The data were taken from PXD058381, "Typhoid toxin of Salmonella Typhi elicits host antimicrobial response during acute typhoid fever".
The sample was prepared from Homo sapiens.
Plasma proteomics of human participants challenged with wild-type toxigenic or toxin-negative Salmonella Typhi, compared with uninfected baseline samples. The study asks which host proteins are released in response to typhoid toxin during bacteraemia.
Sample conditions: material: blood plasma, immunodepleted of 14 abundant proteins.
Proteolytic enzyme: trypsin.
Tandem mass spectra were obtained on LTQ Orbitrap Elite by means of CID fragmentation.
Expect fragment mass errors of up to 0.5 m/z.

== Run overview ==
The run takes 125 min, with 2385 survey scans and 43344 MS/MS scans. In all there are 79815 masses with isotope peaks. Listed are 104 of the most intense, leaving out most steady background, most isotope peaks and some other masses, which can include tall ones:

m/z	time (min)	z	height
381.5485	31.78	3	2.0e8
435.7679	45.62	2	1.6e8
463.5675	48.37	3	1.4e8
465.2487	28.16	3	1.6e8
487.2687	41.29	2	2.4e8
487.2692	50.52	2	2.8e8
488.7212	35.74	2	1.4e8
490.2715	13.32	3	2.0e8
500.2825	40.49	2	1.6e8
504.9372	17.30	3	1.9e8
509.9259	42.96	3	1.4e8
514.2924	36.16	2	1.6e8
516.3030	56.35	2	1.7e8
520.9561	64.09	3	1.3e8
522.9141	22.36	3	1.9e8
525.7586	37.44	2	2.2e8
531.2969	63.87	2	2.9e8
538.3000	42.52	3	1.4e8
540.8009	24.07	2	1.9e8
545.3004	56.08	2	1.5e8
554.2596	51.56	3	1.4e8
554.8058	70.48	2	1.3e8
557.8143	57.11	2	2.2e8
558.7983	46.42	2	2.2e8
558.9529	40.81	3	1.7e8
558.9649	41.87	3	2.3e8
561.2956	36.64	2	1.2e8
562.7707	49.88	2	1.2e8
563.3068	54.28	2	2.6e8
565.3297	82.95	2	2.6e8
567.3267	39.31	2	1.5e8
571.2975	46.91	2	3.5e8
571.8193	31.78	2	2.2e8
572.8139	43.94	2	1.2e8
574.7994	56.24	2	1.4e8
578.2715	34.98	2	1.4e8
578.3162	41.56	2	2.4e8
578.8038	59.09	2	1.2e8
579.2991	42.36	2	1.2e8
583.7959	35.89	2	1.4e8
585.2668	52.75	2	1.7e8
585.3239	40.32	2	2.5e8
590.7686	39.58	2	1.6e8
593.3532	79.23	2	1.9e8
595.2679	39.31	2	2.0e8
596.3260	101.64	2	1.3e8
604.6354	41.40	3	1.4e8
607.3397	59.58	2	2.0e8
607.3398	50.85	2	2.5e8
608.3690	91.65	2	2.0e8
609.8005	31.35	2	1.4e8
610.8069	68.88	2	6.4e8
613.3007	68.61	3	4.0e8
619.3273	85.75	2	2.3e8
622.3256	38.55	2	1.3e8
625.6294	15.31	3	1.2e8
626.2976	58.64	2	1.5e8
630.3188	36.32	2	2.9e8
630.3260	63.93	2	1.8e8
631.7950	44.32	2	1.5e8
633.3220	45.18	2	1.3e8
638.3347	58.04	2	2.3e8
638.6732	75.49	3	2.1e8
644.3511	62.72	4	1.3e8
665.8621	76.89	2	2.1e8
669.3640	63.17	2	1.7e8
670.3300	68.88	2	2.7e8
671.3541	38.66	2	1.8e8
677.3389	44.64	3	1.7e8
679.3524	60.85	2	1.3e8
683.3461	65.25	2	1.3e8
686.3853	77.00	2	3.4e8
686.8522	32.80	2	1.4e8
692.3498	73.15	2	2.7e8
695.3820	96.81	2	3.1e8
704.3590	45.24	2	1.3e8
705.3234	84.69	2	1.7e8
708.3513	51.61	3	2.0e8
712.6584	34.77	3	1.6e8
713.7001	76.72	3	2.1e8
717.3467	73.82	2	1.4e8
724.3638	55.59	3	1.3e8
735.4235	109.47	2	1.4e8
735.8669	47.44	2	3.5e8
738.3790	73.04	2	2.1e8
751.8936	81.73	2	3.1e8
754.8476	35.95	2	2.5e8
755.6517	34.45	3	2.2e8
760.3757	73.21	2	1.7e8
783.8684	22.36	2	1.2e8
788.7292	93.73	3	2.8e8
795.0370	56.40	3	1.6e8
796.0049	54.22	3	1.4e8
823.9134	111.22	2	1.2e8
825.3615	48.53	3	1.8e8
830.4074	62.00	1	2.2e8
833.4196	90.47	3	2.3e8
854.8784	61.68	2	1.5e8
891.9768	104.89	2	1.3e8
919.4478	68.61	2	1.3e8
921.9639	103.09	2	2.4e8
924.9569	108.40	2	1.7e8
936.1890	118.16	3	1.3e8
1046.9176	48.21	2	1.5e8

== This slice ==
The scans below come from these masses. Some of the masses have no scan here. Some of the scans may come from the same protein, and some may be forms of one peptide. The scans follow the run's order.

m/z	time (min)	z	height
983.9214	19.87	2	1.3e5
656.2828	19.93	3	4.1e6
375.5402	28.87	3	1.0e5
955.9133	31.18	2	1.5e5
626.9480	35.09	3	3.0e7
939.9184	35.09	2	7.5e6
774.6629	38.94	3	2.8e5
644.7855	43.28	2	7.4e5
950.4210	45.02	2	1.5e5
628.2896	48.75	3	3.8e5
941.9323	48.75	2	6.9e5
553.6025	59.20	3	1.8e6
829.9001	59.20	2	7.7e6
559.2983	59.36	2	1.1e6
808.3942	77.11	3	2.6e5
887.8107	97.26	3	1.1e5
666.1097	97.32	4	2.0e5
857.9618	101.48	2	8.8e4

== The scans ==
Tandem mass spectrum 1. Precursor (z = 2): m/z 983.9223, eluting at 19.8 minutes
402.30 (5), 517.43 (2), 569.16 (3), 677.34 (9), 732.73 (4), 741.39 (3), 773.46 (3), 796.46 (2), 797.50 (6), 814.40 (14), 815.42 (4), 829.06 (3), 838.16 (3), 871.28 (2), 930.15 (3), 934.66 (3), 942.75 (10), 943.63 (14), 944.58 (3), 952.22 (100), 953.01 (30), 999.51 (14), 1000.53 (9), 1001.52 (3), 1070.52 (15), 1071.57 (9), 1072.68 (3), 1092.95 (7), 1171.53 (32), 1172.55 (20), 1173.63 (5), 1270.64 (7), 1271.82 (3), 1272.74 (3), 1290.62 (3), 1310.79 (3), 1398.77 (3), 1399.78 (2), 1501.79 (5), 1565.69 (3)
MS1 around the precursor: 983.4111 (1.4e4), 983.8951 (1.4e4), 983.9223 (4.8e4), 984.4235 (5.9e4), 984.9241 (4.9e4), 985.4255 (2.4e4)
Peptide candidates: {"YEEM[+15.9949]QVTAGQHC[+57.0215]DNLR": "very high, 99%"}
Fragment annotation: 402.30 y(3); 517.43 y(4); 677.34 y(5); 814.40 y(6); 999.51 y(8); 1070.52 y(9); 1171.53 y(10); 1270.64 y(11); 1398.77 y(12); 773.46 y(13)++; 569.16 b(4); 1290.62 b(11); 1565.69 b(13); 797.50 y(6)-NH3; 829.06 y(14)-H2O++; 815.42 y(6) isotope; 1000.53 y(8) isotope; 1071.57 y(9) isotope; 1172.55 y(10) isotope; 1271.82 y(11) isotope; 1399.78 y(12) isotope

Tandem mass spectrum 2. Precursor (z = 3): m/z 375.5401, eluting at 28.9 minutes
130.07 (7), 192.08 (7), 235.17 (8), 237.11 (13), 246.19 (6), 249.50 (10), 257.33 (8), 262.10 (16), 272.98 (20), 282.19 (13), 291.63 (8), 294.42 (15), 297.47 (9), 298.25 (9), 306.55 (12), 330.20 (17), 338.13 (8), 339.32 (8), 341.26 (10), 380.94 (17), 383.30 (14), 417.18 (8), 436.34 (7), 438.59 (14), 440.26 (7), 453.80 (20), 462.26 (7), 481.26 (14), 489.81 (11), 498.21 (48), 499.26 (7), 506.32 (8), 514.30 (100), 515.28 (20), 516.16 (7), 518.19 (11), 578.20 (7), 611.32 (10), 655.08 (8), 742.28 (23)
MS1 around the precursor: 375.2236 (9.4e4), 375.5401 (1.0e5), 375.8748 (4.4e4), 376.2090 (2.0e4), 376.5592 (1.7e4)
Peptide candidates: {"[+27.9949]-LRSEIDHVK": "moderate, 80%", "LRS[+27.9949]EIDHVK": "very low, 10%"}
Fragment annotation (best match): 246.19 y(2); 383.30 y(3); 192.08 y(3)++; 498.21 y(4); 611.32 y(5); 306.55 y(5)++; 298.25 b(2); 514.30 b(4); 742.28 b(6); 440.26 b(7)++; 489.81 b(8)++; 130.07 y(1)-NH3; 499.26 y(4) isotope; 515.28 b(4) isotope

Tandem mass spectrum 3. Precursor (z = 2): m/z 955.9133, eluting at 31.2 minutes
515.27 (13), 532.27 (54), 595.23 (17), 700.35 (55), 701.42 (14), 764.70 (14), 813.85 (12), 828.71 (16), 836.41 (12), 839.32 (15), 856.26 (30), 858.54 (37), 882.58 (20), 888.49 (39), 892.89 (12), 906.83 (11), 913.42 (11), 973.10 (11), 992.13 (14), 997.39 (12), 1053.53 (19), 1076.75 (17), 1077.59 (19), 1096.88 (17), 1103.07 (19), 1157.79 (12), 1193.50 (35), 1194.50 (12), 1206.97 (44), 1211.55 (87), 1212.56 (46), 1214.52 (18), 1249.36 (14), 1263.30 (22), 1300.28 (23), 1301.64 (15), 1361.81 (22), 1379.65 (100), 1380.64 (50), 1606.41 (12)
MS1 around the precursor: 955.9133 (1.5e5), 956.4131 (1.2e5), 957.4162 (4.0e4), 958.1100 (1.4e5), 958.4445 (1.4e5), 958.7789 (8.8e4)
Peptide candidates: {"LSC[+57.0215]SYSHW[+31.9898]SAPAPQC[+57.0215]K": "low, 40%"}
Fragment annotation: 532.27 y(4); 700.35 y(6); 858.54 y(8); 1076.75 y(9); 856.26 y(14)++; 1053.53 b(8); 1211.55 b(10); 1379.65 b(12); 515.27 y(4)-NH3; 1193.50 b(10)-H2O; 701.42 y(6) isotope; 1194.50 b(10)-H2O isotope; 1212.56 b(10) isotope; 1380.64 b(12) isotope

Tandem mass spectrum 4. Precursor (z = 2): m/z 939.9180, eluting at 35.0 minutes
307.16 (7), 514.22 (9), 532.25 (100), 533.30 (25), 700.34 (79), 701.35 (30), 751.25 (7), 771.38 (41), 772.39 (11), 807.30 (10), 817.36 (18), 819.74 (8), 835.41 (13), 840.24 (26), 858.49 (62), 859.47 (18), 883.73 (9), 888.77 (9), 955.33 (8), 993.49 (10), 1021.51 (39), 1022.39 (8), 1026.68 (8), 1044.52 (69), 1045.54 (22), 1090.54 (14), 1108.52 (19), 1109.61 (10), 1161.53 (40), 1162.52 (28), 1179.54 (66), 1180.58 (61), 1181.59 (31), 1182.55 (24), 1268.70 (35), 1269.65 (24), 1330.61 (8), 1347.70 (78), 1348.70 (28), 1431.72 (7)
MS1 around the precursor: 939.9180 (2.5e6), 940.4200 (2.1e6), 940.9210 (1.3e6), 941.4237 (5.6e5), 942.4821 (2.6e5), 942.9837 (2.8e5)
Peptide candidates: {"LSC[+57.0215]SYSHWSAPAPQC[+57.0215]K": "very high, 99%"}
Fragment annotation: 307.16 y(2); 532.25 y(4); 700.34 y(6); 771.38 y(7); 858.49 y(8); 1044.52 y(9); 1181.59 y(10); 1268.70 y(11); 1431.72 y(12); 840.24 y(14)++; 883.73 y(15)++; 835.41 b(7); 1021.51 b(8); 1108.52 b(9); 1179.54 b(10); 1347.70 b(12); 1026.68 y(9)-H2O; 817.36 b(7)-H2O; 1090.54 b(9)-H2O; 1161.53 b(10)-H2O; 1330.61 b(12)-NH3; 993.49 a(8); 533.30 y(4) isotope; 701.35 y(6) isotope; 772.39 y(7) isotope; 859.47 y(8) isotope; 1022.39 b(8) isotope; 1045.54 y(9) isotope; 1109.61 b(9) isotope; 1162.52 b(10)-H2O isotope; 1180.58 b(10) isotope; 1182.55 y(10) isotope; 1269.65 y(11) isotope; 1348.70 b(12) isotope

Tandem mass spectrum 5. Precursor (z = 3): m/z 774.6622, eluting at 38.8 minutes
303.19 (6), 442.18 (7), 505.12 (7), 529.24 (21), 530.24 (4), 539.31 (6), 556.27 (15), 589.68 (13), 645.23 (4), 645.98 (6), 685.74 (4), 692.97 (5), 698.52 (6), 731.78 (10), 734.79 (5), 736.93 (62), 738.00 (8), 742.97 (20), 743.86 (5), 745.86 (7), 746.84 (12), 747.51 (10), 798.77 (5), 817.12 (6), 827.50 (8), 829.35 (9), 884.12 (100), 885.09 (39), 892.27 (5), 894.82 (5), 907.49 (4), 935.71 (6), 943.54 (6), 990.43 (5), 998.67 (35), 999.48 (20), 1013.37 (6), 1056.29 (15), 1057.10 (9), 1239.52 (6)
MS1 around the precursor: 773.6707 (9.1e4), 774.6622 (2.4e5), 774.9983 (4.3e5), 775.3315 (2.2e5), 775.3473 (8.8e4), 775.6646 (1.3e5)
Peptide candidates: {"NPDNDPQGPW[+31.9898]C[+57.0215]YTTDPEKR": "high, 85%"}
Fragment annotation: 303.19 y(2); 529.24 y(4); 742.97 y(11)++; 884.12 y(14)++; 589.68 y(14)+++; 998.67 y(16)++; 1056.29 y(17)++; 736.93 y(18)+++; 556.27 b(5); 829.35 y(7)-NH3; 539.31 b(5)-NH3; 530.24 y(4) isotope

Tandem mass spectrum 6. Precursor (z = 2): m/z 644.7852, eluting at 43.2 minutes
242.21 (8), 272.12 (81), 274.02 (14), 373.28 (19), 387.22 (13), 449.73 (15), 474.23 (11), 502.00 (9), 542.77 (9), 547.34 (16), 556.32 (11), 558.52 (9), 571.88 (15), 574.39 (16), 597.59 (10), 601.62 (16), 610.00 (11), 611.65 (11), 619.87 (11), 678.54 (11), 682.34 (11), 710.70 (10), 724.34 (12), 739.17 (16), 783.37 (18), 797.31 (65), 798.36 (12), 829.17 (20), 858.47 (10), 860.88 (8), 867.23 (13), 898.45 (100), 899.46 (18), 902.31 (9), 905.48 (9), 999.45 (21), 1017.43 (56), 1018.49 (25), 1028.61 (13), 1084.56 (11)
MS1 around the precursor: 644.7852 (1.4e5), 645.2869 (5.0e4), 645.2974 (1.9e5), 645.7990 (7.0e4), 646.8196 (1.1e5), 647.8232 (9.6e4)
Peptide candidates: {"GFSVTYSC[+57.0215]DPR": "very high, 99%"}
Fragment annotation: 272.12 y(2); 387.22 y(3); 547.34 y(4); 797.31 y(6); 898.45 y(7); 449.73 y(7)++; 1084.56 y(9); 542.77 y(9)++; 902.31 b(8); 1017.43 b(9); 373.28 b(4)-H2O; 474.23 b(5)-H2O; 724.34 b(7)-H2O; 999.45 b(9)-H2O; 798.36 y(6) isotope; 899.46 y(7) isotope; 1018.49 b(9) isotope

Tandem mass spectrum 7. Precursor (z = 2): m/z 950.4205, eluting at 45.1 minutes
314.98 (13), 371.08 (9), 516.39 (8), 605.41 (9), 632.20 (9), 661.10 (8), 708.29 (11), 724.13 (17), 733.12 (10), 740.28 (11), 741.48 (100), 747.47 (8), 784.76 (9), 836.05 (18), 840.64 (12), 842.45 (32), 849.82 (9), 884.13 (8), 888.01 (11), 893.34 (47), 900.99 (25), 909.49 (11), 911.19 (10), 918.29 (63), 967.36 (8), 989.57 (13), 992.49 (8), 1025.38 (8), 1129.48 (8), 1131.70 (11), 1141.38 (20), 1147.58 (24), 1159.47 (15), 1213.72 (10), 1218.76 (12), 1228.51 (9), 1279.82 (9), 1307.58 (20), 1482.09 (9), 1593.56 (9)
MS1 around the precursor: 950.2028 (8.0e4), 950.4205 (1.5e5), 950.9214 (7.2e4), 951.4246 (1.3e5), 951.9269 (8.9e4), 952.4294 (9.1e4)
Peptide candidates: {"VGN[+0.9840]FSSC[+57.0215]SAM[+15.9949]TPQNLNR": "high, 95%"}
Fragment annotation: 516.39 y(4); 842.45 y(7); 989.57 y(8); 1147.58 y(10); 1307.58 y(11); 900.99 y(16)++; 1159.47 b(11); 1129.48 y(10)-H2O; 893.34 b(9)-H2O; 1141.38 b(11)-H2O; 1228.51 a(12); 741.48 y(6) or y(13)++

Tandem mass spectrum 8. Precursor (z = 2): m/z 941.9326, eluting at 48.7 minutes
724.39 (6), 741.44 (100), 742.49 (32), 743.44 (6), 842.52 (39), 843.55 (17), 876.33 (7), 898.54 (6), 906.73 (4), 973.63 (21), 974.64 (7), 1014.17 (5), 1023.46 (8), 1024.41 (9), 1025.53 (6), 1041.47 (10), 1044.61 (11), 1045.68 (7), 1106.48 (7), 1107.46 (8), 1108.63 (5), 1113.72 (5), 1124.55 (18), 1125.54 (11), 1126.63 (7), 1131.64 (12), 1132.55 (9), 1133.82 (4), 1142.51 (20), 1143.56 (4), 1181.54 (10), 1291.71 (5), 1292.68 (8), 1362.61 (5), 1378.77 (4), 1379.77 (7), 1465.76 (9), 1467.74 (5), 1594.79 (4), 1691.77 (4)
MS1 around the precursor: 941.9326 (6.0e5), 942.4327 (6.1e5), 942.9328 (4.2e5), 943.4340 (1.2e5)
Peptide candidates: {"VGNFSSC[+57.0215]SAMTPQNLNR": "very high, 99%"}
Fragment annotation: 741.44 y(6); 842.52 y(7); 973.63 y(8); 1044.61 y(9); 1131.64 y(10); 1291.71 y(11); 1378.77 y(12); 1465.76 y(13); 1041.47 b(10); 1142.51 b(11); 1113.72 y(10)-H2O; 1023.46 b(10)-H2O; 1024.41 b(10)-NH3; 1124.55 b(11)-H2O; 1691.77 b(16)-NH3; 742.49 y(6) isotope; 843.55 y(7) isotope; 974.64 y(8) isotope; 1025.53 b(10)-NH3 isotope; 1045.68 y(9) isotope; 1132.55 y(10) isotope; 1143.56 b(11) isotope

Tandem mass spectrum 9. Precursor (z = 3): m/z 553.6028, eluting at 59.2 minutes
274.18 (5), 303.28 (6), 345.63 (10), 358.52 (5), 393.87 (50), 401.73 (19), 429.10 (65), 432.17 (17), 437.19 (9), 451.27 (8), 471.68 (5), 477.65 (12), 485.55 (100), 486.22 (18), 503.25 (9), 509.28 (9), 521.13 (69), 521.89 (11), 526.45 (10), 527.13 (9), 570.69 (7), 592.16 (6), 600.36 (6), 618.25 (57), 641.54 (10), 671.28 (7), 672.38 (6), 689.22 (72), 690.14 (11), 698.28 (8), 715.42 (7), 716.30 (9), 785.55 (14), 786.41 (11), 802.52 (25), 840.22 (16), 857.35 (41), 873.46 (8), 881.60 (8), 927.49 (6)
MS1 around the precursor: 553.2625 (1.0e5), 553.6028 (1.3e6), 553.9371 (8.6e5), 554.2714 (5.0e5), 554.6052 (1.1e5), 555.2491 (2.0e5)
Peptide candidates: {"QC[+57.0215]ANLQAAIADAEQR": "very high, 99%"}
Fragment annotation: 303.28 y(2); 432.17 y(3); 503.25 y(4); 618.25 y(5); 689.22 y(6); 802.52 y(7); 401.73 y(7)++; 873.46 y(8); 437.19 y(8)++; 715.42 b(6); 393.87 b(7)++; 857.35 b(8); 429.10 b(8)++; 485.55 b(9)++; 521.13 b(10)++; 600.36 y(5)-H2O; 671.28 y(6)-H2O; 927.49 y(9)-NH3; 641.54 y(12)-H2O++; 698.28 b(6)-NH3; 690.14 y(6) isotope

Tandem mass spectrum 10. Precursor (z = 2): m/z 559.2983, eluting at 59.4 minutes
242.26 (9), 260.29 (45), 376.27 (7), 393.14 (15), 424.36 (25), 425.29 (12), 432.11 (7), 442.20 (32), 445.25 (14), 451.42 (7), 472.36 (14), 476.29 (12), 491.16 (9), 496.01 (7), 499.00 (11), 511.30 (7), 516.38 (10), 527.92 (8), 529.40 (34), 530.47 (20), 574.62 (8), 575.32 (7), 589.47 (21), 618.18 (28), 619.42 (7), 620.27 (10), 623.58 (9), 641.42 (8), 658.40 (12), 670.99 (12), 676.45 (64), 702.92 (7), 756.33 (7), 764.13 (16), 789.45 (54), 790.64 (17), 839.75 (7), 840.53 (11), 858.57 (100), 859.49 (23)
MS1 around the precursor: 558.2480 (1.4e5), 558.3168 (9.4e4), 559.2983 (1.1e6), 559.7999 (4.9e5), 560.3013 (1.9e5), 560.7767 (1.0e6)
Peptide candidates: {"[+27.9949]-GDKLFGPDLK": "high, 90%"}
Fragment annotation: 260.29 y(2); 472.36 y(4); 529.40 y(5); 676.45 y(6); 789.45 y(7); 442.20 b(4); 589.47 b(5); 858.57 b(8); 242.26 y(2)-H2O; 511.30 y(5)-H2O; 658.40 y(6)-H2O; 424.36 b(4)-H2O; 840.53 b(8)-H2O; 790.64 y(7) isotope; 859.49 b(8) isotope

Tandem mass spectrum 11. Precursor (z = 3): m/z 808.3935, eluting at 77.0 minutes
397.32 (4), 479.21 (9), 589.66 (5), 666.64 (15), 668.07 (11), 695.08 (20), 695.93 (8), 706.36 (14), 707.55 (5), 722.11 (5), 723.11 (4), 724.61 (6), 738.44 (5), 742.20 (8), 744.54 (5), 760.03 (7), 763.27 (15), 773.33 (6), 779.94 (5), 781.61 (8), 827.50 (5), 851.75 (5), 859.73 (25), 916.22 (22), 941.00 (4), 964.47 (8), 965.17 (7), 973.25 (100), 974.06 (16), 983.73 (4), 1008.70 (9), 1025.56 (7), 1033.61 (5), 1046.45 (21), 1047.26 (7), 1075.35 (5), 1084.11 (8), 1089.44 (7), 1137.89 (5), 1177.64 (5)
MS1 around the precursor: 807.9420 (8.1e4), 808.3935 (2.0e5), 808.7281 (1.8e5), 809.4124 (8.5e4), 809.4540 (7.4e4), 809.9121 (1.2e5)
Peptide candidates: {"KQC[+47.9847]ANLQAAIADAEQRGEM[+15.9949]ALK": "high, 85%"}
Fragment annotation: 668.07 y(12)++; 724.61 y(13)++; 859.73 y(16)++; 916.22 y(17)++; 973.25 y(18)++; 1008.70 y(19)++; 1084.11 y(20)++; 479.21 b(4); 706.36 b(6); 1089.44 b(10); 738.44 b(14)++; 707.55 b(6) isotope

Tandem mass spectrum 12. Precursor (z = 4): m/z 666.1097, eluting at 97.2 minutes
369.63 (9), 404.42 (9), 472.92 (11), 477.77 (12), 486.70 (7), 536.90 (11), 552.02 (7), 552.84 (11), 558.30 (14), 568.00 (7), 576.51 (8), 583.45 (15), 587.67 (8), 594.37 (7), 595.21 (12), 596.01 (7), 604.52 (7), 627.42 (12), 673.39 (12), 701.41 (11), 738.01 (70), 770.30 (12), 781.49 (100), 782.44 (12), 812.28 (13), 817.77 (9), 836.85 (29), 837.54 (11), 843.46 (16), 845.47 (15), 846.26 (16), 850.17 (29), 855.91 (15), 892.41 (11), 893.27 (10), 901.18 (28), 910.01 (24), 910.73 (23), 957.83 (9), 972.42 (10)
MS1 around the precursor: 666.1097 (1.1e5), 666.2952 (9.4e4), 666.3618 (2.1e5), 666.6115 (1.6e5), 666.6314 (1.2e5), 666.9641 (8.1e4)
Peptide candidates: {"PIKEDFLEQSEQLFGAKPVSLTGK": "very high, 99%"}
Fragment annotation: 604.52 y(6); 701.41 y(7); 552.84 y(11)++; 673.39 y(13)++; 738.01 y(14)++; 781.49 y(15)++; 845.47 y(16)++; 910.01 y(17)++; 583.45 b(5); 843.46 b(7); 972.42 b(8); 594.37 b(10)++

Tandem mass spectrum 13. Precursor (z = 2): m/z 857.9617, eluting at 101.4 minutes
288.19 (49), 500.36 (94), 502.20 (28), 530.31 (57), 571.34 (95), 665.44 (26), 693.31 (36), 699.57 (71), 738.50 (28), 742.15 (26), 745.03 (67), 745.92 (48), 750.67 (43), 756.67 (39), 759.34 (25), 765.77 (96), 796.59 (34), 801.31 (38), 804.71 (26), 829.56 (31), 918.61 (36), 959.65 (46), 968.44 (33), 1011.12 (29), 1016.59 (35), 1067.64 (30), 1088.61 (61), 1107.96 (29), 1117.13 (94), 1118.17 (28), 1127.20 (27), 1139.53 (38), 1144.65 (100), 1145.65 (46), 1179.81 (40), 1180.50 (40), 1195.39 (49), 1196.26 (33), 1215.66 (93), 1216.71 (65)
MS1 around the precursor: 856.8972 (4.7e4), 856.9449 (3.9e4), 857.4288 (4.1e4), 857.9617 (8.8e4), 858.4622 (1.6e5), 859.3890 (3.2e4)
Peptide candidates: {"SQLGLQELFQAPDLR": "very high, 99%"}
Fragment annotation: 288.19 y(2); 500.36 y(4); 571.34 y(5); 699.57 y(6); 959.65 y(8); 1088.61 y(9); 1216.71 y(10); 665.44 y(11)++; 750.67 y(13)++; 1016.59 b(9); 1144.65 b(10); 1215.66 b(11); 738.50 b(7)-H2O; 1145.65 b(10) isotope

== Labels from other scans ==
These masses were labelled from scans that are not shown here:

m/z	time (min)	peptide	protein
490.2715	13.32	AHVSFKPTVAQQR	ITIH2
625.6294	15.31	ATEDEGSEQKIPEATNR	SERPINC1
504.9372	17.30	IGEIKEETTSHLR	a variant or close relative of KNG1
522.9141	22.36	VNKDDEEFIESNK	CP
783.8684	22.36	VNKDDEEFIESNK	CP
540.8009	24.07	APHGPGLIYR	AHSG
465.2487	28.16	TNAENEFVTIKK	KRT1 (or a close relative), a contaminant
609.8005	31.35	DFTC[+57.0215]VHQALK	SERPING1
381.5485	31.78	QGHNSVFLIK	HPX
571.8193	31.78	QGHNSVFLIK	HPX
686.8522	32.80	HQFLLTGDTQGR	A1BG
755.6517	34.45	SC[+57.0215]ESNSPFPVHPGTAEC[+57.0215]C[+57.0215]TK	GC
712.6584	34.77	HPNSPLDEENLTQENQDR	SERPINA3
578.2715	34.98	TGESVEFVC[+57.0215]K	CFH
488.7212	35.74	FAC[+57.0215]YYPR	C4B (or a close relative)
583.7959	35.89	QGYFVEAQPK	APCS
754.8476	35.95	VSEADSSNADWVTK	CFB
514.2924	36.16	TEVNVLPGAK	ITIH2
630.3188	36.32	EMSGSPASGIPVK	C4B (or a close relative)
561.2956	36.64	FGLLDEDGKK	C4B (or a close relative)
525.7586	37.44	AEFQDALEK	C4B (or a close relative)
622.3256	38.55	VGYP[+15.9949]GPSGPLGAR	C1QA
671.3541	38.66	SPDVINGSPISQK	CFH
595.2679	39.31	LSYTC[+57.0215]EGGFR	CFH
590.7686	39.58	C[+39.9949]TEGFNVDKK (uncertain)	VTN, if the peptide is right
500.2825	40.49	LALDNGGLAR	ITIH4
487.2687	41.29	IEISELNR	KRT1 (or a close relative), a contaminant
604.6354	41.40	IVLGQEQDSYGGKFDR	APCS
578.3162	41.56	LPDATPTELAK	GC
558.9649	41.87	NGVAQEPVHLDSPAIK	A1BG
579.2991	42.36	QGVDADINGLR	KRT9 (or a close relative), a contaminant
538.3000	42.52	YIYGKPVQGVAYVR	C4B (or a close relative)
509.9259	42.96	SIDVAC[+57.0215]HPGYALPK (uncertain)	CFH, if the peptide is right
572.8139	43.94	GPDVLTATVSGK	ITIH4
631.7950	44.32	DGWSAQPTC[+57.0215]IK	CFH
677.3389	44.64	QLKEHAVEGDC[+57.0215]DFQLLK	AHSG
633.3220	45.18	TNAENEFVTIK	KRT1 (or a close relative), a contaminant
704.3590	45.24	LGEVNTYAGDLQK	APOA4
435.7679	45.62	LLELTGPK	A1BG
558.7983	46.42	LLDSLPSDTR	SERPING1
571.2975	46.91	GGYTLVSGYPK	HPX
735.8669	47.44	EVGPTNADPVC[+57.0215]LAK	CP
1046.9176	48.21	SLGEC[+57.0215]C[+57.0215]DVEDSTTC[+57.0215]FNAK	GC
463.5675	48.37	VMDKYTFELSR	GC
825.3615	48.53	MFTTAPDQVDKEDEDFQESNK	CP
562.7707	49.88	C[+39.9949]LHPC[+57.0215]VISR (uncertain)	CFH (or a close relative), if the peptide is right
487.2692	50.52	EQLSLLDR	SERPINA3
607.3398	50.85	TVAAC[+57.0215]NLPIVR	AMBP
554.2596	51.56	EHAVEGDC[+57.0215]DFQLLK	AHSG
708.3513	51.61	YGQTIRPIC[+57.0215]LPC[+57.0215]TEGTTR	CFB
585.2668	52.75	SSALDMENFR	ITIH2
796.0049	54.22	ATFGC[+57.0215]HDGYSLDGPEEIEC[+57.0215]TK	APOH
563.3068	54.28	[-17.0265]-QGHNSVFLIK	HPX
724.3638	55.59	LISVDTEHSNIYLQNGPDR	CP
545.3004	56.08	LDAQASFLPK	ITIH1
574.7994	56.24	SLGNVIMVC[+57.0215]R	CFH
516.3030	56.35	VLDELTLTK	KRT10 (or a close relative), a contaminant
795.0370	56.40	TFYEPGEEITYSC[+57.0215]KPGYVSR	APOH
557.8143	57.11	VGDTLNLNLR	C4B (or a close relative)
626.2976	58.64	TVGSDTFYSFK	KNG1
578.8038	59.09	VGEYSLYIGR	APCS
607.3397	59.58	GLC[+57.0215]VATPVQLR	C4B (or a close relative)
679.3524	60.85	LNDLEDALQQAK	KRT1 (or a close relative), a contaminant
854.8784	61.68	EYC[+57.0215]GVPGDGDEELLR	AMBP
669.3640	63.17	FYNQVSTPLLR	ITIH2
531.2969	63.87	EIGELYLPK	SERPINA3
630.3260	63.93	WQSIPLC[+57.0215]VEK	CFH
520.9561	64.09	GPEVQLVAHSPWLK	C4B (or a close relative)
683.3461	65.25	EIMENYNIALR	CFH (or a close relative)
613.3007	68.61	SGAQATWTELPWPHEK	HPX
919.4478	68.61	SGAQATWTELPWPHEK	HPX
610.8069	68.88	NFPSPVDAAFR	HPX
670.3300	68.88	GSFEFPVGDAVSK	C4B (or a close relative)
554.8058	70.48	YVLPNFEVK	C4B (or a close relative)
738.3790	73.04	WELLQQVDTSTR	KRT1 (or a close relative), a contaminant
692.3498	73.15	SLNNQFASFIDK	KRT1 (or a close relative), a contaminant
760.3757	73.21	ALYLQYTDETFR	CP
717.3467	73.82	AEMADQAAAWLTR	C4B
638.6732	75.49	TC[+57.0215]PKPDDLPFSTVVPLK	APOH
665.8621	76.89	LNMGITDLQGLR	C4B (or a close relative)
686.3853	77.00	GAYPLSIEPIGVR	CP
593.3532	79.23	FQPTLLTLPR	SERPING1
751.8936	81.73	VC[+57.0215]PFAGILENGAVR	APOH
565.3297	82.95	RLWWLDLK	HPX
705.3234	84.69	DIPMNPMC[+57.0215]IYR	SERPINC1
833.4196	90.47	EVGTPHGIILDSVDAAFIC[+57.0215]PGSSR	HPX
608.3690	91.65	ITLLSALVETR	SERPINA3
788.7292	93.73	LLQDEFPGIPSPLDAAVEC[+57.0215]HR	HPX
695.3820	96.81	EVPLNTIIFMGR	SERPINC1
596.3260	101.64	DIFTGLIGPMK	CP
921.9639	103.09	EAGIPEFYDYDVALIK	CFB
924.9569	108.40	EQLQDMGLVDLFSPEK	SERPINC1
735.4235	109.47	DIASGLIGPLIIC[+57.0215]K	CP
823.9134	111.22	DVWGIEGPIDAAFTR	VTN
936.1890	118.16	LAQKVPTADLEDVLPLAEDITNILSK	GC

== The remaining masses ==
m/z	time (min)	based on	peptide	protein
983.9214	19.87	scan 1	YEEM[+15.9949]QVTAGQHC[+57.0215]DNLR	KRT84 (or a close relative), a contaminant
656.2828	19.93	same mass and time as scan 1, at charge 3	YEEM[+15.9949]QVTAGQHC[+57.0215]DNLR	KRT84 (or a close relative), a contaminant
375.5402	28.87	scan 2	[+27.9949]-LRSEIDHVK (site uncertain)	KRT6A (or a close relative), a contaminant
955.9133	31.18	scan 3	LSC[+57.0215]SYSHW[+31.9898]SAPAPQC[+57.0215]K (only a guess)	C4BPA, if the peptide is right
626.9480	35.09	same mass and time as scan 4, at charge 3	LSC[+57.0215]SYSHWSAPAPQC[+57.0215]K	C4BPA
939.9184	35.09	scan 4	LSC[+57.0215]SYSHWSAPAPQC[+57.0215]K	C4BPA
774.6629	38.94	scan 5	NPDNDPQGPW[+31.9898]C[+57.0215]YTTDPEKR	PLG
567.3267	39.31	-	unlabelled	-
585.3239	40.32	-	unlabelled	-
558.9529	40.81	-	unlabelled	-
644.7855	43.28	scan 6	GFSVTYSC[+57.0215]DPR	C4BPA
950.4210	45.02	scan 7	VGN[+0.9840]FSSC[+57.0215]SAM[+15.9949]TPQNLNR	KRT84 (or a close relative), a contaminant
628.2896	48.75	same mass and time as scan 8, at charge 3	VGNFSSC[+57.0215]SAMTPQNLNR	KRT84 (or a close relative), a contaminant
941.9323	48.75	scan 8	VGNFSSC[+57.0215]SAMTPQNLNR	KRT84 (or a close relative), a contaminant
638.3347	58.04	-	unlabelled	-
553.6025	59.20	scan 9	QC[+57.0215]ANLQAAIADAEQR	KRT6A (or a close relative), a contaminant
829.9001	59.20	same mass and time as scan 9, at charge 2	QC[+57.0215]ANLQAAIADAEQR	KRT6A (or a close relative), a contaminant
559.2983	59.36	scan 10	[+27.9949]-GDKLFGPDLK	SERPINF2
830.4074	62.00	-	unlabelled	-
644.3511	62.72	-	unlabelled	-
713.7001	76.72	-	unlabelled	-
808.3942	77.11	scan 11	KQC[+47.9847]ANLQAAIADAEQRGEM[+15.9949]ALK	KRT6A (or a close relative), a contaminant
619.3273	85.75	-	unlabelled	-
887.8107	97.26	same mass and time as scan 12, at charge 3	PIKEDFLEQSEQLFGAKPVSLTGK	SERPINF2
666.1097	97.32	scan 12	PIKEDFLEQSEQLFGAKPVSLTGK	SERPINF2
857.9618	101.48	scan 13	SQLGLQELFQAPDLR	SERPINF2
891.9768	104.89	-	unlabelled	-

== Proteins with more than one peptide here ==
- Scans 1, 7 and 8: 2 peptides of Keratin, type II cuticular Hb4 (KRT84, Q9NSB2), a common contaminant. These scans cover residues 14-30 and 360-375 of its 600 residues.
- Scans 2, 9 and 11: 3 peptides of Keratin, type II cytoskeletal 6A (KRT6A, P02538), a common contaminant. These scans cover residues 391-421 of its 564 residues. Each could also come from a close relative.
- Scans 4 and 6: 2 peptides of C4b-binding protein alpha chain (C4BPA, P04003). These scans cover residues 196-206 and 466-481 of its 597 residues. Scan 3 may belong here too.
- Scans 10, 12 and 13: 3 peptides of Alpha-2-antiplasmin (SERPINF2, P08697). These scans cover residues 173-196, 352-366 and 466-475 of its 491 residues.